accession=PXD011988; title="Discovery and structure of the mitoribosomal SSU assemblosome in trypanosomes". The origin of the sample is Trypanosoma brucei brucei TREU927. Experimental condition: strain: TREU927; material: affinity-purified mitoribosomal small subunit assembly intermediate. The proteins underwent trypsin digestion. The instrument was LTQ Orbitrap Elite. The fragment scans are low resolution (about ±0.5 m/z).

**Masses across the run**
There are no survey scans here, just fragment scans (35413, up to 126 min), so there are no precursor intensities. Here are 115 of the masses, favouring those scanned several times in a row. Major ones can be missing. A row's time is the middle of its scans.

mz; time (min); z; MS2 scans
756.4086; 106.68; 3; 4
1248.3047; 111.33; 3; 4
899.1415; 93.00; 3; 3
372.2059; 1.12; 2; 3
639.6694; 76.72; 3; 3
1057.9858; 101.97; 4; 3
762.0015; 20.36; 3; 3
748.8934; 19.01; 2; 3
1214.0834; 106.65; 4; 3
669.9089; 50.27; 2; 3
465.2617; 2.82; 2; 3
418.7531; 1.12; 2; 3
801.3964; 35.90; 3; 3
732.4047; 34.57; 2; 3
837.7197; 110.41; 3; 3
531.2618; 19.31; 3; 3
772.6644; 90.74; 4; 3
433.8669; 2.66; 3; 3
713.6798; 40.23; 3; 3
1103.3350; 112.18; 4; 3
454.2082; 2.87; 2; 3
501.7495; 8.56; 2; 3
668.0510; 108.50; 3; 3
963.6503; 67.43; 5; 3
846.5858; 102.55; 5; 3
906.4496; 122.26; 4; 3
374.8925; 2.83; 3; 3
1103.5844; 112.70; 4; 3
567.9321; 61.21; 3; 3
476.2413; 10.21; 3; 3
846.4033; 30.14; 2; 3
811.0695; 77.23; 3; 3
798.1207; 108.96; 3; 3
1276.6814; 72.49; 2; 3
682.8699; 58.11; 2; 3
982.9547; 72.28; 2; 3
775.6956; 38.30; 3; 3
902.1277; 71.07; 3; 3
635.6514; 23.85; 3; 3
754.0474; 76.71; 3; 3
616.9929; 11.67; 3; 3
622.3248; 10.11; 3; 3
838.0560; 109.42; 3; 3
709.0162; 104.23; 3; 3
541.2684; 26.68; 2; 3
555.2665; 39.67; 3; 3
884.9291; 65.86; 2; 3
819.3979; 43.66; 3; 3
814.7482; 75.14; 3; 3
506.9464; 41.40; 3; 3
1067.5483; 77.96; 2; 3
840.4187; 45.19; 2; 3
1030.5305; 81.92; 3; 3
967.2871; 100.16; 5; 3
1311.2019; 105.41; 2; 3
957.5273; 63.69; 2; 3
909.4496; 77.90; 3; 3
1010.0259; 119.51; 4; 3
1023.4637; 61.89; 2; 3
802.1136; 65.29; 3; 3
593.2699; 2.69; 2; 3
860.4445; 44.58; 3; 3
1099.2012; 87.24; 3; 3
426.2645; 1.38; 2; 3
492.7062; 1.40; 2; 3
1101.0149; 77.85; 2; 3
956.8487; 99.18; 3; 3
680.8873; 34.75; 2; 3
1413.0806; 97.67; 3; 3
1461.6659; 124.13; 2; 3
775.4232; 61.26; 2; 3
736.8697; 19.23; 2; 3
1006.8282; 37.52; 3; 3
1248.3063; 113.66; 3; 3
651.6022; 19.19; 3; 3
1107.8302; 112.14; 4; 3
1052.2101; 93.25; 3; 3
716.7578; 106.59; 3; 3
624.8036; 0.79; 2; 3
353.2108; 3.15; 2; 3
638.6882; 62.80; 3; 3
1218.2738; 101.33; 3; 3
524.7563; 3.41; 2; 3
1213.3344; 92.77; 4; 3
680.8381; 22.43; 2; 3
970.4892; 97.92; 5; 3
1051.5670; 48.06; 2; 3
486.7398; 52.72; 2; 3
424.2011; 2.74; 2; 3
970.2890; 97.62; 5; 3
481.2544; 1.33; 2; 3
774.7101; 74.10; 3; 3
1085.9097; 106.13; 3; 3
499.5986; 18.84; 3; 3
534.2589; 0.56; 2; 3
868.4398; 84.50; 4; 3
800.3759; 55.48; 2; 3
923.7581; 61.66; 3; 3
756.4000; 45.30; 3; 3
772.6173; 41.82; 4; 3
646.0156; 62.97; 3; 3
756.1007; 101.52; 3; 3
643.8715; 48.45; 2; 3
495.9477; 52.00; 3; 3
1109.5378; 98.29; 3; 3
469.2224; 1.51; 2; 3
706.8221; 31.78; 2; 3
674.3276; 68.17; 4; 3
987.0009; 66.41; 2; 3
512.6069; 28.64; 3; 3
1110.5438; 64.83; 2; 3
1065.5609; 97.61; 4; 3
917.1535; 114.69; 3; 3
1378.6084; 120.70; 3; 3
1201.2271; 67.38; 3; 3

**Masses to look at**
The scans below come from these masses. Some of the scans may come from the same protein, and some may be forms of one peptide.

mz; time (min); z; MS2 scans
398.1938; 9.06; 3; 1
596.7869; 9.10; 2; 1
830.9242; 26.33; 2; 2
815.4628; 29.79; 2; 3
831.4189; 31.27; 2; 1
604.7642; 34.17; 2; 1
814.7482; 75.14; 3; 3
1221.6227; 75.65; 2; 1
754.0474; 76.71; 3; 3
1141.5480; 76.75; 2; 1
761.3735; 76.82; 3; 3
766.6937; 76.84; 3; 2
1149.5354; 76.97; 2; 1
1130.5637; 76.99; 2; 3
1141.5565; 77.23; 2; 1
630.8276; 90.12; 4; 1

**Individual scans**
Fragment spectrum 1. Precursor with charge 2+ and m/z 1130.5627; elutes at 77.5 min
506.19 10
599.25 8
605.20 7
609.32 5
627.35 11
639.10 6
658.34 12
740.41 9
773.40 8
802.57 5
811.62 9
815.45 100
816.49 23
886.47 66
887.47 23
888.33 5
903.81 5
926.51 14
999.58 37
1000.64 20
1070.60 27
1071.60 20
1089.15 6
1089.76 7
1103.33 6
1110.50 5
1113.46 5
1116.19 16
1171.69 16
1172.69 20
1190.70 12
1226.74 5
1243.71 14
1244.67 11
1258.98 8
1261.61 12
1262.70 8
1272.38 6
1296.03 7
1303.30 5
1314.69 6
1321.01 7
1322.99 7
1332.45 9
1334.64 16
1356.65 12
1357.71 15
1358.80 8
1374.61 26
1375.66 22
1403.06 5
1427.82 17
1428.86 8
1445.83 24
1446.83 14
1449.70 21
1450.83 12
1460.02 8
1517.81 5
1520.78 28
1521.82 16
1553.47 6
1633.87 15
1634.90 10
Annotated peaks:
506.19  y4
605.20  y5
815.45  y7
886.47  y8
999.58  y9
1070.60  y10
1171.69  y11
1334.64  y12
1449.70  y13
1520.78  y14
1633.87  y15
627.35  b6
740.41  b7
926.51  b9
1190.70  b11
1261.61  b12
1374.61  b13
1445.83  b14
609.32  b6-H2O
1243.71  b12-H2O
1356.65  b13-H2O
1427.82  b14-H2O
599.25  a6
816.49  y7 isotope
887.47  y8 isotope
1000.64  y9 isotope
1071.60  y10 isotope
1244.67  b12-H2O isotope
1262.70  b12 isotope
1375.66  b13 isotope
1428.86  b14-H2O isotope
1446.83  b14 isotope
1450.83  y13 isotope
1521.82  y14 isotope
1634.90  y15 isotope
Top hit: TPAEEVIADYTALAPLVDDEK
Estimated probability: 99%
From: Uncharacterized protein (Tb06.4M18.330, Q584U8)

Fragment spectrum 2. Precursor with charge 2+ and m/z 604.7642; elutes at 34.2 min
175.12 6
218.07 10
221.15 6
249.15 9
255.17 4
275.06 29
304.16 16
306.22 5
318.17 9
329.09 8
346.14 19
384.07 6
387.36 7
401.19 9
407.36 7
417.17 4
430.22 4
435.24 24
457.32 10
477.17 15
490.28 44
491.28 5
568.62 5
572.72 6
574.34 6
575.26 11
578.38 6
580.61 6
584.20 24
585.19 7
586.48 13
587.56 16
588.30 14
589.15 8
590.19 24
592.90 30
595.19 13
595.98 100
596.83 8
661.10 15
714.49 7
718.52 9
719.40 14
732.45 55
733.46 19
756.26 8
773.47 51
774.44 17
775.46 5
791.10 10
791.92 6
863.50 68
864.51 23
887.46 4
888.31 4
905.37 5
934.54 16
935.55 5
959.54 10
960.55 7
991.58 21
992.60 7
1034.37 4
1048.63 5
Annotated peaks:
175.12  y1
304.16  y2
490.28  y3
732.45  y5
863.50  y6
934.54  y7
991.58  y8
1048.63  y9
218.07  b2
275.06  b3
346.14  b4
477.17  b5
719.40  b7
905.37  b8
1034.37  b9
714.49  y5-H2O
588.30  b6-H2O
887.46  b8-H2O
318.17  a4
595.98  parent-H2O 2+
491.28  y3 isotope
733.46  y5 isotope
864.51  y6 isotope
935.55  y7 isotope
992.60  y8 isotope
Top hit: C[Carbamidomethyl]GGAMELWER
Estimated probability: 99%
From: Uncharacterized protein (Tb06.4M18.330, Q584U8)

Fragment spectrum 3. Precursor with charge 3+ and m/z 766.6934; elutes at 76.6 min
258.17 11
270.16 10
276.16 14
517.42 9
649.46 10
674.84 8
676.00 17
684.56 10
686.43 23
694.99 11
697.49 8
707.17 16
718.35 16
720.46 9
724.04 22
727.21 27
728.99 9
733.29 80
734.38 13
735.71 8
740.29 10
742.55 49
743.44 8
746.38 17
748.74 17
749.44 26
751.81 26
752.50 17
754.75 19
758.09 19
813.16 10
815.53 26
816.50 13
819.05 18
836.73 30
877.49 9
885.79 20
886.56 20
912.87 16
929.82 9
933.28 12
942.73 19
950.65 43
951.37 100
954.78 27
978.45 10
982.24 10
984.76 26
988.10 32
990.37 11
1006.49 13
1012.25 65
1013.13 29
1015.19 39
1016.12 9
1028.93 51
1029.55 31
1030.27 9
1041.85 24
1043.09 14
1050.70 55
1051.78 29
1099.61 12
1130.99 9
Annotated peaks: none made
Top hit: no confident match

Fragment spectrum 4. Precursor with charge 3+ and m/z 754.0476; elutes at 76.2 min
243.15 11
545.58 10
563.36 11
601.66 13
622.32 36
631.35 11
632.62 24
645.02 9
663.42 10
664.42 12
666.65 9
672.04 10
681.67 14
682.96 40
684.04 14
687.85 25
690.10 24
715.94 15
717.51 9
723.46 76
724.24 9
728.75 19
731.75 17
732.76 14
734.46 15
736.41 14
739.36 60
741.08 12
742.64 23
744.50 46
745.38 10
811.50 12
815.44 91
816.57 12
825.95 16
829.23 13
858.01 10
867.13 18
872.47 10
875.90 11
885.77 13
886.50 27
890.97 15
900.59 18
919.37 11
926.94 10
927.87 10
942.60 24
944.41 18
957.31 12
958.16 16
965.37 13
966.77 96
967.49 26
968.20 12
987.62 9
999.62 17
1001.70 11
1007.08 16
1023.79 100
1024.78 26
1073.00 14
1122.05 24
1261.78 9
The same neutral mass as scan 1, at another charge. The peaks in common include that scan's b12, y7, y8 and y9.
Annotated peaks:
815.44  y7
886.50  y8
999.62  y9
867.13  y16 2+
811.50  b8
545.58  b10 2+
1261.78  b12
631.35  b12 2+
687.85  b13 2+
723.46  b14 2+
622.32  b12-H2O 2+
816.57  y7 isotope
Top hit: TPAEEVIADYTALAPLVDDEK
Estimated probability: 90%
From: Uncharacterized protein (Tb06.4M18.330, Q584U8)

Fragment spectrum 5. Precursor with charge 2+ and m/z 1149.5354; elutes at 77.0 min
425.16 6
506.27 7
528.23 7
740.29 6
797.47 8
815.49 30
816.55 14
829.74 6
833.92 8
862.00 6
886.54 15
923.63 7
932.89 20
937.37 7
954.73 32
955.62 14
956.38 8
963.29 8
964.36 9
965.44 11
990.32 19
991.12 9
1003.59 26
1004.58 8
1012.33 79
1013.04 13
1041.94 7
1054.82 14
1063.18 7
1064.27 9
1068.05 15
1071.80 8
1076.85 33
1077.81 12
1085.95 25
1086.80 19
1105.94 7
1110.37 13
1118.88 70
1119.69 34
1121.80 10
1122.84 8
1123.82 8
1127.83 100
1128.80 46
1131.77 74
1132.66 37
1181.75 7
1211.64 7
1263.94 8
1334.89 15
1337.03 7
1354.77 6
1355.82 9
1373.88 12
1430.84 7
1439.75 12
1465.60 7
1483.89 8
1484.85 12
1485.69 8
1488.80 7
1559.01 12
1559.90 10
Annotated peaks:
506.27  y4
815.49  y7
886.54  y8
1334.89  y12
1559.01  y14
528.23  b5
740.29  b7
964.36  b9
1127.83  b10
1483.89  b14
797.47  y7-H2O
1211.64  b11-NH3
1465.60  b14-H2O
816.55  y7 isotope
1128.80  b10 isotope
1559.90  y14 isotope
Top hit: TPAEEVIADYTALAPLVDDEK with a calcium ion in place of two protons (+37.947 Da) (unlocalised)
Estimated probability: 30%
Other possibilities: none of these - 70%
From: Uncharacterized protein (Tb06.4M18.330, Q584U8), if the peptide is right

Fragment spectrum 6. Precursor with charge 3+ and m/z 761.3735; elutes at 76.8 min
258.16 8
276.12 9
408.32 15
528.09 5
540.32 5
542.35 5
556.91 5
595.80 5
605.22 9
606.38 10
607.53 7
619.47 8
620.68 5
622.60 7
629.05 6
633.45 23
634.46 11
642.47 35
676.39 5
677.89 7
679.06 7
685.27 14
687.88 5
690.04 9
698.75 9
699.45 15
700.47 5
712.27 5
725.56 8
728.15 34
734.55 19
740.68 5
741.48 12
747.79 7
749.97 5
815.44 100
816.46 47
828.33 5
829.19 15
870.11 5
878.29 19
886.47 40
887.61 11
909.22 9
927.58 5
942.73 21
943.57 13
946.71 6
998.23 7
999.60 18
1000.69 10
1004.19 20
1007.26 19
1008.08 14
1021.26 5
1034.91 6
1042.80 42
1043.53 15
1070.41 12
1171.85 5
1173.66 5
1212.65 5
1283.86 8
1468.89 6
Against scan 4, this peptide measures about 21.98 Da heavier. The peaks in common include scan 4's y7, y8 and y9. Shifted by that mass, divided by the ion's charge: scan 4's b12 2+ to 642.47, b13 2+ to 698.75, b14 2+ to 734.55, y16 2+ to 878.29.
Annotated peaks:
276.12  y2
605.22  y5
815.44  y7
408.32  y7 2+
886.47  y8
999.60  y9
1070.41  y10
828.33  y15 2+
878.29  y16 2+
942.73  y17 2+
1007.26  y18 2+
1042.80  y19 2+
528.09  b5
1212.65  b11
642.47  b12 2+
698.75  b13 2+
734.55  b14 2+
946.71  b18 2+
1004.19  b19 2+
258.16  y2-H2O
633.45  b12-H2O 2+
690.04  b13-H2O 2+
725.56  b14-H2O 2+
816.46  y7 isotope
887.61  y8 isotope
1000.69  y9 isotope
Top hit: TPAEEVIADYTALAPLVDDEK + a sodium ion in place of a proton (+21.982 Da) (site open)
Estimated probability: 90%
From: Uncharacterized protein (Tb06.4M18.330, Q584U8)

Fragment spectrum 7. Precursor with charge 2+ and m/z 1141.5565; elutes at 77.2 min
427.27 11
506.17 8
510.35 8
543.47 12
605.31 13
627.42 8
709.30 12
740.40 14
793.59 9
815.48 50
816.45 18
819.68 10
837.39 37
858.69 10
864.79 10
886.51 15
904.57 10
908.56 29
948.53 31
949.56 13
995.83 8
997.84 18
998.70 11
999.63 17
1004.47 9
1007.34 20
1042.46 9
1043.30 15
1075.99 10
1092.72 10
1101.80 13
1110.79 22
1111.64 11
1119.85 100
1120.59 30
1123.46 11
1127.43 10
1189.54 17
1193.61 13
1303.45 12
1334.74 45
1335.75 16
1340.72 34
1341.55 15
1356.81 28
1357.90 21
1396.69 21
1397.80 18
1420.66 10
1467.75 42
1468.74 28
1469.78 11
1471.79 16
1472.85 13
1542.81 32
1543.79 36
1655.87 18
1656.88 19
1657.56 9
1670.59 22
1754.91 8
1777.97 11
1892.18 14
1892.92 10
Same neutral mass as scan 6, at another charge and at about the same time. The peaks in common include that scan's y5, y7, y8, y9 and y19 2+.
Annotated peaks:
506.17  y4
605.31  y5
815.48  y7
886.51  y8
999.63  y9
1334.74  y12
1471.79  y13
1542.81  y14
1655.87  y15
1754.91  y16
1042.46  y19 2+
627.42  b6
740.40  b7
948.53  b9
1396.69  b13
1467.75  b14
510.35  b5-H2O
793.59  b8-H2O
816.45  y7 isotope
949.56  b9 isotope
1335.75  y12 isotope
1397.80  b13 isotope
1468.74  b14 isotope
1472.85  y13 isotope
1543.79  y14 isotope
1656.88  y15 isotope
Top hit: TPAEEVIADYTALAPLVDDEK, carrying a sodium ion in place of a proton (+21.982 Da) at an undetermined site
Estimated probability: 90%
From: Uncharacterized protein (Tb06.4M18.330, Q584U8)

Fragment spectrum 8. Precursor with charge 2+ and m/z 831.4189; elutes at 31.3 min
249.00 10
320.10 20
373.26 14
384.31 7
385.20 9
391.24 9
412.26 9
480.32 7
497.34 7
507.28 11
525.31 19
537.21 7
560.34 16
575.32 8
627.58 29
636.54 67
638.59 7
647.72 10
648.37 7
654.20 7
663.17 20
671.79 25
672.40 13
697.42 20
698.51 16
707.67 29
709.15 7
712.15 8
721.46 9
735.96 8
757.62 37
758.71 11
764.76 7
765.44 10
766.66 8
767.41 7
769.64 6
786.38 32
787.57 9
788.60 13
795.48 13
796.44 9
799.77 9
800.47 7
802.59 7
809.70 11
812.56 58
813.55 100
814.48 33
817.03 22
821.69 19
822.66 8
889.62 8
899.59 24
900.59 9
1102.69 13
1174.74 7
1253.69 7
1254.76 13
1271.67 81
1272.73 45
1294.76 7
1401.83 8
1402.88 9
Annotated peaks:
560.34  y5
697.42  y6
812.56  y7
899.59  y8
1174.74  y10
1271.67  y11
636.54  y11 2+
671.79  y12 2+
707.67  y13 2+
249.00  b2
320.10  b3
391.24  b4
1102.69  b10
1401.83  b13
795.48  y7-NH3
1253.69  y11-H2O
627.58  y11-H2O 2+
373.26  b4-H2O
900.59  y8 isotope
1272.73  y11 isotope
Top hit: TFAAPFQSN[Deamidated]HSLVNK
Estimated probability: 95%
From: Uncharacterized protein (Tb06.4M18.330, Q584U8)

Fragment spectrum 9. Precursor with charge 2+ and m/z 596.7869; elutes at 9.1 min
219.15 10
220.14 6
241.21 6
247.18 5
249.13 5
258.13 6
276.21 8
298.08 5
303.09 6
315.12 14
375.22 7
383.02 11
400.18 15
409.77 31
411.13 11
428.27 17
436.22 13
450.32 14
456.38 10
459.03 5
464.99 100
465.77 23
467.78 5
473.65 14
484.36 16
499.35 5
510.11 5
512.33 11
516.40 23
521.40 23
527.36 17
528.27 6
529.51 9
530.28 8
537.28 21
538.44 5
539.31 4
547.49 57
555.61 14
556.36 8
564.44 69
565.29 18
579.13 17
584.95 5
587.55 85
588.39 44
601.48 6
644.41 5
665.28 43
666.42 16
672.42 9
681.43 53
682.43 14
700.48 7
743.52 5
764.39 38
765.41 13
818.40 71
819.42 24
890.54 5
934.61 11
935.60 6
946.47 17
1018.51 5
Annotated peaks:
303.09  y2
450.32  y3
521.40  y4
681.43  y5
818.40  y6
409.77  y6 2+
946.47  y7
547.49  y8 2+
247.18  b2
375.22  b3
512.33  b4
672.42  b5
743.52  b6
890.54  b7
1018.51  b8
219.15  a2
484.36  a4
644.41  a5
587.55  parent-H2O 2+
682.43  y5 isotope
819.42  y6 isotope
Top hit: VFQHC[Carbamidomethyl]AFQR
Estimated probability: 99%
From: Uncharacterized protein (Tb06.4M18.330, Q584U8)

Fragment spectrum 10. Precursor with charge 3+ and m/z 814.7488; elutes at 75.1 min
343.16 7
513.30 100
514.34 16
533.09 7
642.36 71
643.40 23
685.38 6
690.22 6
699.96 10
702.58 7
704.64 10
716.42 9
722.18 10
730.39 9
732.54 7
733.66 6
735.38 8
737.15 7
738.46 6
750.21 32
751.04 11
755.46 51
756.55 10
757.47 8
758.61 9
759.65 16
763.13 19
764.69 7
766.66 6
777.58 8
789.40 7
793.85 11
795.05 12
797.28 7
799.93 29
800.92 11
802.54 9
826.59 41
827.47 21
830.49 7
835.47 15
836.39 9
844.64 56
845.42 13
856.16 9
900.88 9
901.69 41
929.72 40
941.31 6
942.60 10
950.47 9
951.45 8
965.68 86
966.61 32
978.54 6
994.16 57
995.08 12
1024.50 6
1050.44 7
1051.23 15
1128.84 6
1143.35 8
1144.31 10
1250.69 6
Annotated peaks:
513.30  y4
642.36  y5
755.46  y6
826.59  y7
856.16  y15 2+
929.72  y16 2+
994.16  y17 2+
1050.44  y18 2+
343.16  b3
732.54  b6
978.54  b8
759.65  b13 2+
844.64  b15 2+
900.88  b16 2+
965.68  b17 2+
738.46  y6-NH3
789.40  y14-H2O 2+
799.93  b14-H2O 2+
835.47  b15-H2O 2+
950.47  a8
514.34  y4 isotope
643.40  y5 isotope
756.55  y6 isotope
827.47  y7 isotope
Top hit: GVWIEFDMHPAFSVALEPQLR
Estimated probability: 99%
From: Uncharacterized protein (Tb06.4M18.330, Q584U8)

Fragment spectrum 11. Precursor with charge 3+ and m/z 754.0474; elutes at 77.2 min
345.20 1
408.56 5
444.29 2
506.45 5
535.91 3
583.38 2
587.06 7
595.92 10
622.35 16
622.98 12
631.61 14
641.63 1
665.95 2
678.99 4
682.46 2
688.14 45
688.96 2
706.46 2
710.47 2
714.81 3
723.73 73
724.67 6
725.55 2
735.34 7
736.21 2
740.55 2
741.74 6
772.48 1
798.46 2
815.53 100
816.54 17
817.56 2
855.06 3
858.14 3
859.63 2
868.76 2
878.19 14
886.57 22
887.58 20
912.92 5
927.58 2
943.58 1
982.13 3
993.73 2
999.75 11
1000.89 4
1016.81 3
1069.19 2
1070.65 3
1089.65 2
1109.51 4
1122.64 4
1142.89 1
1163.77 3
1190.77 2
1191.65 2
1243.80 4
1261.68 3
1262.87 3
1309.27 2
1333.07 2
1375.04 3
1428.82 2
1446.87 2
Same precursor as scan 4. Shared peaks include scan 4's b12, b12 2+, b13 2+, b14 2+, y7, y8 and y9.
Annotated peaks:
506.45  y4
815.53  y7
408.56  y7 2+
886.57  y8
999.75  y9
1070.65  y10
535.91  y10 2+
1089.65  b10
1190.77  b11
595.92  b11 2+
1261.68  b12
631.61  b12 2+
688.14  b13 2+
723.73  b14 2+
878.19  b17 2+
858.14  y16-H2O 2+
1243.80  b12-H2O
622.35  b12-H2O 2+
678.99  b13-H2O 2+
816.54  y7 isotope
1000.89  y9 isotope
Top hit: TPAEEVIADYTALAPLVDDEK
Estimated probability: 90%
From: Uncharacterized protein (Tb06.4M18.330, Q584U8)

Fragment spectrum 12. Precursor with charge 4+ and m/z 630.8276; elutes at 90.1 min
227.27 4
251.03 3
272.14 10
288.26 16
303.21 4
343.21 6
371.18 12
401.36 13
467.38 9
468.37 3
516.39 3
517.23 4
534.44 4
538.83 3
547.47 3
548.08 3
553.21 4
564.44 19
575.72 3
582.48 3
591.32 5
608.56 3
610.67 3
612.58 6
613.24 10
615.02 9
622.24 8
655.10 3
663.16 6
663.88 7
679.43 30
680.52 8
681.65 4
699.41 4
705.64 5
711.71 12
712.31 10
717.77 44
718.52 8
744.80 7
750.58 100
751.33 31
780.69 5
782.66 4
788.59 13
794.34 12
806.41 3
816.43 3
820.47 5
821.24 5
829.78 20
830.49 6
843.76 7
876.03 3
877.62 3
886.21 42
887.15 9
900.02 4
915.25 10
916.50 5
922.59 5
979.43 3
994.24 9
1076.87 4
Annotated peaks: none made
Top hit: none found

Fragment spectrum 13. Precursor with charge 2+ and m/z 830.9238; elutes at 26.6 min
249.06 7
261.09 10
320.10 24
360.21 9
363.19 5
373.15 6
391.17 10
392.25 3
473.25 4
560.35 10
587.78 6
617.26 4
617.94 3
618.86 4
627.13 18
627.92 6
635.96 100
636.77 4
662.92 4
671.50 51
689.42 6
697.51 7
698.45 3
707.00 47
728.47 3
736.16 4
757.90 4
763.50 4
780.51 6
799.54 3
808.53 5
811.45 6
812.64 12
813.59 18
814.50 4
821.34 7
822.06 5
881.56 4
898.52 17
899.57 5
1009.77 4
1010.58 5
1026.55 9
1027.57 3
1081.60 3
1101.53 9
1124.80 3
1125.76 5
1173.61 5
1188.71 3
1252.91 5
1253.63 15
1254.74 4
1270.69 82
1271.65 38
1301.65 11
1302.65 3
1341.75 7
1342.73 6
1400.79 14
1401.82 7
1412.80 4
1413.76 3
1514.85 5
Compared with scan 8, the neutral mass is about 0.99 Da lighter. Shared peaks include scan 8's b2, b3, b4, y5, y6 and y12 2+.
Annotated peaks:
261.09  y2
360.21  y3
473.25  y4
560.35  y5
697.51  y6
811.45  y7
898.52  y8
1026.55  y9
1173.61  y10
1270.69  y11
635.96  y11 2+
1341.75  y12
671.50  y12 2+
1412.80  y13
707.00  y13 2+
780.51  y14 2+
249.06  b2
320.10  b3
391.17  b4
763.50  b7
1101.53  b10
1188.71  b11
1301.65  b12
1400.79  b13
1514.85  b14
881.56  y8-NH3
1253.63  y11-NH3
627.13  y11-H2O 2+
373.15  b4-H2O
617.26  b6-H2O
363.19  a4
822.06  parent-H2O 2+
392.25  b4 isotope
698.45  y6 isotope
899.57  y8 isotope
1027.57  y9 isotope
1254.74  y11-NH3 isotope
1271.65  y11 isotope
1302.65  b12 isotope
1342.73  y12 isotope
1401.82  b13 isotope
1413.76  y13 isotope
Top hit: TFAAPFQSNHSLVNK
Estimated probability: 99%
From: Uncharacterized protein (Tb06.4M18.330, Q584U8)

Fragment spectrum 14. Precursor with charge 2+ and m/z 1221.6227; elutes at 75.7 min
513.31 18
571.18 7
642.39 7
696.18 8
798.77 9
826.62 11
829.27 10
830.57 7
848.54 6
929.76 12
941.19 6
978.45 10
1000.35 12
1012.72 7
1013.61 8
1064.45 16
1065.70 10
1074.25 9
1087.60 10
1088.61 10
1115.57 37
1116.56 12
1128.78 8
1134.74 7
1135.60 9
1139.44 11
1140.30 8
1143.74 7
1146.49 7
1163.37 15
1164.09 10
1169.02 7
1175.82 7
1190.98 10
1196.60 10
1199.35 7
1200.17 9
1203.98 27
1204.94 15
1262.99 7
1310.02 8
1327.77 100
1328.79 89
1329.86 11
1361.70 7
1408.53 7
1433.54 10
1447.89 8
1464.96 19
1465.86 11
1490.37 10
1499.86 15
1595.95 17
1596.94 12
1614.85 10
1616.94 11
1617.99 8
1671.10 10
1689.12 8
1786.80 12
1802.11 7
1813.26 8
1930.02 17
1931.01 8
Same neutral mass as scan 10, at another charge. Shared peaks include scan 10's b8, y4, y5, y7 and y16 2+.
Annotated peaks:
513.31  y4
642.39  y5
826.62  y7
1012.72  y9
1327.77  y12
1464.96  y13
1595.95  y14
798.77  y14 2+
929.76  y16 2+
1143.74  y19 2+
978.45  b8
1115.57  b9
1616.94  b14
1930.02  b17
1447.89  y13-NH3
1499.86  b13-H2O
1087.60  a9
1116.56  b9 isotope
1328.79  y12 isotope
1465.86  y13 isotope
1596.94  y14 isotope
1617.99  b14 isotope
1931.01  b17 isotope
Top hit: GVWIEFDMHPAFSVALEPQLR
Estimated probability: 99%
From: Uncharacterized protein (Tb06.4M18.330, Q584U8)

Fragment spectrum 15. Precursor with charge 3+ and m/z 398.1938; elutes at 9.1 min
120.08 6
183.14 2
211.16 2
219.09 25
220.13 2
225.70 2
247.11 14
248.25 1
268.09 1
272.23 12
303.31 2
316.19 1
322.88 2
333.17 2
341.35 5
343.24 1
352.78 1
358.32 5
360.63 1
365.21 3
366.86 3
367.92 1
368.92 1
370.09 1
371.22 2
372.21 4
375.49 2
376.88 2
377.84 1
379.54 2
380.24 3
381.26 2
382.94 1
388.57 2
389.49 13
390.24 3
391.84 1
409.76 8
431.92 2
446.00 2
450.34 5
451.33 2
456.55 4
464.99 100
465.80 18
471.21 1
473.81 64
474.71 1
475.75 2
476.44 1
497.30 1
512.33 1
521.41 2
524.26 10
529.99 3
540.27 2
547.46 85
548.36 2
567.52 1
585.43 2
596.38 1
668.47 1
Same neutral mass as scan 9, at another charge and at about the same time. The peaks in common include scan 9's b2, y3, y4, y6 2+ and y8 2+.
Annotated peaks:
450.34  y3
521.41  y4
341.35  y5 2+
409.76  y6 2+
473.81  y7 2+
547.46  y8 2+
247.11  b2
372.21  b6 2+
219.09  a2
120.08  imm F
451.33  y3 isotope
Top hit: VFQHC[Carbamidomethyl]AFQR
Estimated probability: 99%
From: Uncharacterized protein (Tb06.4M18.330, Q584U8)

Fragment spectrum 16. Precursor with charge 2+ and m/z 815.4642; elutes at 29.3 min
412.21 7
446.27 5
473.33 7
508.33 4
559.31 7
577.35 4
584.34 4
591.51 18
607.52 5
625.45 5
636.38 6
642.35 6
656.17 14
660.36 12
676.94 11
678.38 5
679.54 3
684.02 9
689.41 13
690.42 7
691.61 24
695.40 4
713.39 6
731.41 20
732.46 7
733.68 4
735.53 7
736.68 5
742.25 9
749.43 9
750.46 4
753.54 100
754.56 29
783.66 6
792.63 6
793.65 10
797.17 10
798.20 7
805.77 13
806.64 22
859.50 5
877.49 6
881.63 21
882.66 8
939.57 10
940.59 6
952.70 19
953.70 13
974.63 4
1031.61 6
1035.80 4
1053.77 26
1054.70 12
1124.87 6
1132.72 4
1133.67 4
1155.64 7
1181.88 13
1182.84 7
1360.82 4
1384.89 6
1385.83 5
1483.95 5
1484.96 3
Annotated peaks:
446.27  y4
753.54  y7
881.63  y8
952.70  y9
1053.77  y10
1124.87  y11
1181.88  y12
591.51  y12 2+
656.17  y13 2+
691.61  y14 2+
742.25  y15 2+
577.35  b6
678.38  b7
749.43  b8
877.49  b9
974.63  b10
1384.89  b14
1483.95  b15
735.53  y7-H2O
1035.80  y10-H2O
660.36  b7-H2O
731.41  b8-H2O
859.50  b9-H2O
806.64  parent-H2O 2+
732.46  b8-H2O isotope
750.46  b8 isotope
754.56  y7 isotope
882.66  y8 isotope
953.70  y9 isotope
1054.70  y10 isotope
1182.84  y12 isotope
1385.83  b14 isotope
1484.96  b15 isotope
Top hit: FTAEGATAKPPLSLVK
Estimated probability: 99%
From: Uncharacterized protein (Tb06.4M18.330, Q584U8)

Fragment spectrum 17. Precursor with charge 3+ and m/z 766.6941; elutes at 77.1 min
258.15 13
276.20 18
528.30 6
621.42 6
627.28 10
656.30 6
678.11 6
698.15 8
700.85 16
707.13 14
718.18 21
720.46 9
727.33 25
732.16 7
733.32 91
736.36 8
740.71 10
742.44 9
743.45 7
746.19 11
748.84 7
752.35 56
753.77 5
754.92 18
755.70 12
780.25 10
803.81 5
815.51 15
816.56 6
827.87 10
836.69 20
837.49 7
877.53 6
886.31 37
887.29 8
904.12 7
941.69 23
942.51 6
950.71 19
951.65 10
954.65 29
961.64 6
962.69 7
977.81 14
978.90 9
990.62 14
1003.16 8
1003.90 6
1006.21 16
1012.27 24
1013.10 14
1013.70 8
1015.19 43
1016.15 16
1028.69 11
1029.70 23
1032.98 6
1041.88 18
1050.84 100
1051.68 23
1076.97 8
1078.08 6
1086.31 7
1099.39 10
Against scan 4, this peptide measures about 37.94 Da heavier. The peaks in common include that scan's y7 and y8. Moved by the same mass, divided by the ion's charge: scan 4's b13 2+ to 707.13, b14 2+ to 742.44.
Annotated peaks:
276.20  y2
718.18  y6
815.51  y7
886.31  y8
780.25  y14 2+
836.69  y15 2+
950.71  y17 2+
1015.19  y18 2+
1050.84  y19 2+
528.30  b5
627.28  b6
707.13  b13 2+
742.44  b14 2+
954.65  b18 2+
1012.27  b19 2+
258.15  y2-H2O
733.32  b14-H2O 2+
1003.16  b19-H2O 2+
1099.39  y20 2+ or a10
816.56  y7 isotope
887.29  y8 isotope
Top hit: TPAEEVIADYTALAPLVDDEK, carrying a calcium ion in place of two protons (+37.947 Da) at an undetermined site
Estimated probability: 90%
From: Uncharacterized protein (Tb06.4M18.330, Q584U8)

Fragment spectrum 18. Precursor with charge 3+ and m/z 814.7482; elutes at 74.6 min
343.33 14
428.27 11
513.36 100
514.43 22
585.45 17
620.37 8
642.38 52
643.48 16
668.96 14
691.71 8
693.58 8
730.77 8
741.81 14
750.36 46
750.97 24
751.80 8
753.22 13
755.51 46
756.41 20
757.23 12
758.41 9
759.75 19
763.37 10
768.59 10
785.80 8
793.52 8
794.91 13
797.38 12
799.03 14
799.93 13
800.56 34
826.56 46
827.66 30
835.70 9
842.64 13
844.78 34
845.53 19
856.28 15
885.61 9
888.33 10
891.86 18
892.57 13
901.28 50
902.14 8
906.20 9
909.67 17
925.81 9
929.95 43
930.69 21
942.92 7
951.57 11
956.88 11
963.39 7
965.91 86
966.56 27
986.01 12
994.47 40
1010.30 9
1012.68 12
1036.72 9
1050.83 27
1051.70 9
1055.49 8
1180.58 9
The same precursor as scan 10. Recurring here: that scan's y4, y5, y6, y7, y15 2+, y16 2+, y17 2+ and y18 2+.
Annotated peaks:
513.36  y4
642.38  y5
755.51  y6
826.56  y7
1012.68  y9
856.28  y15 2+
929.95  y16 2+
620.37  y16 3+
994.47  y17 2+
1050.83  y18 2+
343.33  b3
585.45  b5
759.75  b13 2+
844.78  b15 2+
901.28  b16 2+
965.91  b17 2+
750.36  b13-H2O 2+
835.70  b15-H2O 2+
514.43  y4 isotope
643.48  y5 isotope
756.41  y6 isotope
827.66  y7 isotope
Top hit: GVWIEFDMHPAFSVALEPQLR
Estimated probability: 99%
From: Uncharacterized protein (Tb06.4M18.330, Q584U8)

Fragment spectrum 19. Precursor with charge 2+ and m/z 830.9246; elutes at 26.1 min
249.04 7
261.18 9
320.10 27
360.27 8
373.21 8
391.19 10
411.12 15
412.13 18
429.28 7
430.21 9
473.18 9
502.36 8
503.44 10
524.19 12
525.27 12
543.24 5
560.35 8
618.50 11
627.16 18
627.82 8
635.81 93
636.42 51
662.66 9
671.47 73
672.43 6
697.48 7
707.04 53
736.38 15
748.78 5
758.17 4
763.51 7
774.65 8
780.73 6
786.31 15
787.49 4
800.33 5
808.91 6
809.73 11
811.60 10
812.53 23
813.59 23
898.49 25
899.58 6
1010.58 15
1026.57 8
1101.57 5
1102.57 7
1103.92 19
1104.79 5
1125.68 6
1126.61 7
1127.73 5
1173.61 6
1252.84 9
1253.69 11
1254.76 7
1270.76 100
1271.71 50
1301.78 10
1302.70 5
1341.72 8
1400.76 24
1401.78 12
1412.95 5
Same precursor as scan 13. Recurring here: that scan's y10, y11, y11 2+, y12, y12 2+, y13, y13 2+ and y14 2+.
Annotated peaks:
261.18  y2
360.27  y3
473.18  y4
560.35  y5
697.48  y6
811.60  y7
898.49  y8
1026.57  y9
1173.61  y10
1270.76  y11
635.81  y11 2+
1341.72  y12
671.47  y12 2+
1412.95  y13
707.04  y13 2+
780.73  y14 2+
249.04  b2
320.10  b3
391.19  b4
763.51  b7
1101.57  b10
1301.78  b12
1400.76  b13
543.24  y5-NH3
1253.69  y11-NH3
373.21  b4-H2O
899.58  y8 isotope
1254.76  y11-NH3 isotope
1271.71  y11 isotope
1302.70  b12 isotope
1401.78  b13 isotope
Top hit: TFAAPFQSNHSLVNK
Estimated probability: 99%
From: Uncharacterized protein (Tb06.4M18.330, Q584U8)

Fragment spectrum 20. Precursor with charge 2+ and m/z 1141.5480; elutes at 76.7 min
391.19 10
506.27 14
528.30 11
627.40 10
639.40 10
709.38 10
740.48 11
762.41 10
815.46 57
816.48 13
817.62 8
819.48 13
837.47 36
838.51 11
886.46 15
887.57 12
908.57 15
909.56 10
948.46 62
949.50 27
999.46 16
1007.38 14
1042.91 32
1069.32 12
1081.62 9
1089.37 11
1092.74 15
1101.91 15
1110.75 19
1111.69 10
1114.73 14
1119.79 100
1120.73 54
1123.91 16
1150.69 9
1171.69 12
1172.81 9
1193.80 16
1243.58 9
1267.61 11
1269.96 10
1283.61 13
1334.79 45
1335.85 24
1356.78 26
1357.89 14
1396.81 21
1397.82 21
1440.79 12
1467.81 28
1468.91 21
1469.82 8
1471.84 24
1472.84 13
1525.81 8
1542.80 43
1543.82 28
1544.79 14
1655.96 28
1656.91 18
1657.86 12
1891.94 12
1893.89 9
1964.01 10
The same precursor as scan 7 and at about the same time. The peaks in common include that scan's y7, y8, y9, y12, y13, y14, y15 and y19 2+.
Annotated peaks:
391.19  y3
506.27  y4
815.46  y7
886.46  y8
999.46  y9
1171.69  y11
1334.79  y12
1471.84  y13
1542.80  y14
1655.96  y15
1007.38  y18 2+
1042.91  y19 2+
528.30  b5
627.40  b6
740.48  b7
948.46  b9
1283.61  b12
1396.81  b13
1467.81  b14
1891.94  b18
1525.81  y14-NH3
816.48  y7 isotope
949.50  b9 isotope
1172.81  y11 isotope
1335.85  y12 isotope
1397.82  b13 isotope
1468.91  b14 isotope
1472.84  y13 isotope
1543.82  y14 isotope
1656.91  y15 isotope
Top hit: TPAEEVIADYTALAPLVDDEK with a sodium ion in place of a proton (+21.982 Da) (unlocalised)
Estimated probability: 90%
From: Uncharacterized protein (Tb06.4M18.330, Q584U8)

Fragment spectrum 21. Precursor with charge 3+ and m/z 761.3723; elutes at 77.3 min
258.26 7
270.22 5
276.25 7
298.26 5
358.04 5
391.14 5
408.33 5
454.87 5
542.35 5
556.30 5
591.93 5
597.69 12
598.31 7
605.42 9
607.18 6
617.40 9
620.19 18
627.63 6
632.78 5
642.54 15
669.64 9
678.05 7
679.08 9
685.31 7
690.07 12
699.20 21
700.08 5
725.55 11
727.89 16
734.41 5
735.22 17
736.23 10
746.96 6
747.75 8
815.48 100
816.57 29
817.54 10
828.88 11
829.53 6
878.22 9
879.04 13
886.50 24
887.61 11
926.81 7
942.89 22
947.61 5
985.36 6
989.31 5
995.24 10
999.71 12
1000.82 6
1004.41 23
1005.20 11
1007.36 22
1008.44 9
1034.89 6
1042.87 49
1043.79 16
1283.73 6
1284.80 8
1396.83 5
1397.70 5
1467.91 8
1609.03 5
Annotated peaks: none made
Top hit: unassigned

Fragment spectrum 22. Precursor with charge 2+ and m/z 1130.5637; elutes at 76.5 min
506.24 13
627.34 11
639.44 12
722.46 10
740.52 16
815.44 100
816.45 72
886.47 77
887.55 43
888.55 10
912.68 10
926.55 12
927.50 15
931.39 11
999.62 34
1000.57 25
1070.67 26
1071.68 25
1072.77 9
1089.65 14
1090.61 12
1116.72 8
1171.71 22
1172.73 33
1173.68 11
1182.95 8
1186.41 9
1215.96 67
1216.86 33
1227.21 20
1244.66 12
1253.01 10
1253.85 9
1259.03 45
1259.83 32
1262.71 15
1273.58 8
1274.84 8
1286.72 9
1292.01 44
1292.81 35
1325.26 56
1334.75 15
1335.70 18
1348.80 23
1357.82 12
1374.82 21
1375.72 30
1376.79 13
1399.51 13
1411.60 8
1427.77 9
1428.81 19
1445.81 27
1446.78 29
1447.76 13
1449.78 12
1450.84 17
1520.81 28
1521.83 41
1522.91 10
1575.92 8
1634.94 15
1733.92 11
The same precursor as scan 1. The peaks in common include scan 1's y7, y8, y9, y10, y11, y12, y13 and y14.
Annotated peaks:
506.24  y4
815.44  y7
886.47  y8
999.62  y9
1070.67  y10
1171.71  y11
1334.75  y12
1449.78  y13
1520.81  y14
627.34  b6
740.52  b7
926.55  b9
1089.65  b10
1374.82  b13
1445.81  b14
722.46  b7-H2O
1427.77  b14-H2O
887.55  y8 isotope
1000.57  y9 isotope
1090.61  b10 isotope
1446.78  b14 isotope
Top hit: TPAEEVIADYTALAPLVDDEK
Estimated probability: 99%
From: Uncharacterized protein (Tb06.4M18.330, Q584U8)

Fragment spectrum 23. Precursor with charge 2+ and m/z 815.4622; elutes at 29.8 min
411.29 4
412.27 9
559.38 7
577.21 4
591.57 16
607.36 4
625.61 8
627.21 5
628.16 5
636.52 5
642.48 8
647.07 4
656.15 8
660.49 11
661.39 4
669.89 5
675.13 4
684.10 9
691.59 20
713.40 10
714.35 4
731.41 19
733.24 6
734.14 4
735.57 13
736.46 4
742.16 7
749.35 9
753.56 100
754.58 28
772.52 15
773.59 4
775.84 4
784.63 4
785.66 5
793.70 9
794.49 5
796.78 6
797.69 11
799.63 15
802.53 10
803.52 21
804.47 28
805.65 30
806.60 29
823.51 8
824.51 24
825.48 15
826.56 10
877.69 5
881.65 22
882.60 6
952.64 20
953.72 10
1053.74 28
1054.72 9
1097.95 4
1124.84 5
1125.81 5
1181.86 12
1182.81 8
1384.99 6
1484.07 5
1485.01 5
Same precursor as scan 16 and at about the same time. Recurring here: scan 16's y9, y10, y11, y12, y12 2+, y13 2+, y14 2+ and y15 2+.
Annotated peaks:
753.56  y7
881.65  y8
952.64  y9
1053.74  y10
1124.84  y11
1181.86  y12
591.57  y12 2+
656.15  y13 2+
691.59  y14 2+
742.16  y15 2+
577.21  b6
749.35  b8
735.57  y7-H2O
660.49  b7-H2O
731.41  b8-H2O
754.58  y7 isotope
882.60  y8 isotope
953.72  y9 isotope
1054.72  y10 isotope
1182.81  y12 isotope
Top hit: FTAEGATAKPPLSLVK
Estimated probability: 99%
From: Uncharacterized protein (Tb06.4M18.330, Q584U8)

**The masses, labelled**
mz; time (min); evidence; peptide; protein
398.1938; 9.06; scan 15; VFQHC[Carbamidomethyl]AFQR; Tb06.4M18.330
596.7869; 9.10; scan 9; VFQHC[Carbamidomethyl]AFQR; Tb06.4M18.330
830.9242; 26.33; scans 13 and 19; TFAAPFQSNHSLVNK; Tb06.4M18.330
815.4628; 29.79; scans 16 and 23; FTAEGATAKPPLSLVK; Tb06.4M18.330
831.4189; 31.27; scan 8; TFAAPFQSN[Deamidated]HSLVNK; Tb06.4M18.330
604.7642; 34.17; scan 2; C[Carbamidomethyl]GGAMELWER; Tb06.4M18.330
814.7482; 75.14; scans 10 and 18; GVWIEFDMHPAFSVALEPQLR; Tb06.4M18.330
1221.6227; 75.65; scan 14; GVWIEFDMHPAFSVALEPQLR; Tb06.4M18.330
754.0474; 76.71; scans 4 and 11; TPAEEVIADYTALAPLVDDEK; Tb06.4M18.330
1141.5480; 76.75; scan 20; TPAEEVIADYTALAPLVDDEK, carrying a sodium ion in place of a proton (+21.982 Da) at an undetermined site; Tb06.4M18.330
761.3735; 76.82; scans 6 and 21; TPAEEVIADYTALAPLVDDEK and a sodium ion in place of a proton (+21.982 Da), position not fixed by the fragments; Tb06.4M18.330
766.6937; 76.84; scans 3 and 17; TPAEEVIADYTALAPLVDDEK, carrying a calcium ion in place of two protons (+37.947 Da) at an undetermined site; Tb06.4M18.330
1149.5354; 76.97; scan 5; TPAEEVIADYTALAPLVDDEK and a calcium ion in place of two protons (+37.947 Da), position not fixed by the fragments (only a guess); Tb06.4M18.330, if the peptide is right
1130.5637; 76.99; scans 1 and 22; TPAEEVIADYTALAPLVDDEK; Tb06.4M18.330
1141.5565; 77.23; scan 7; TPAEEVIADYTALAPLVDDEK and a sodium ion in place of a proton (+21.982 Da), position not fixed by the fragments; Tb06.4M18.330
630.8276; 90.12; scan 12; unlabelled; -

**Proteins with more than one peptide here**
- Scans 1, 2, 4, 6, 7, 8, 9, 10, 11, 13, 14, 15, 16, 17, 18, 19, 20, 22 and 23: 6 peptides of Uncharacterized protein (Tb06.4M18.330, Q584U8). These scans cover residues 47-61, 64-84, 95-115, 124-142 and 148-163 of its 396 residues. Scan 5 may belong here too.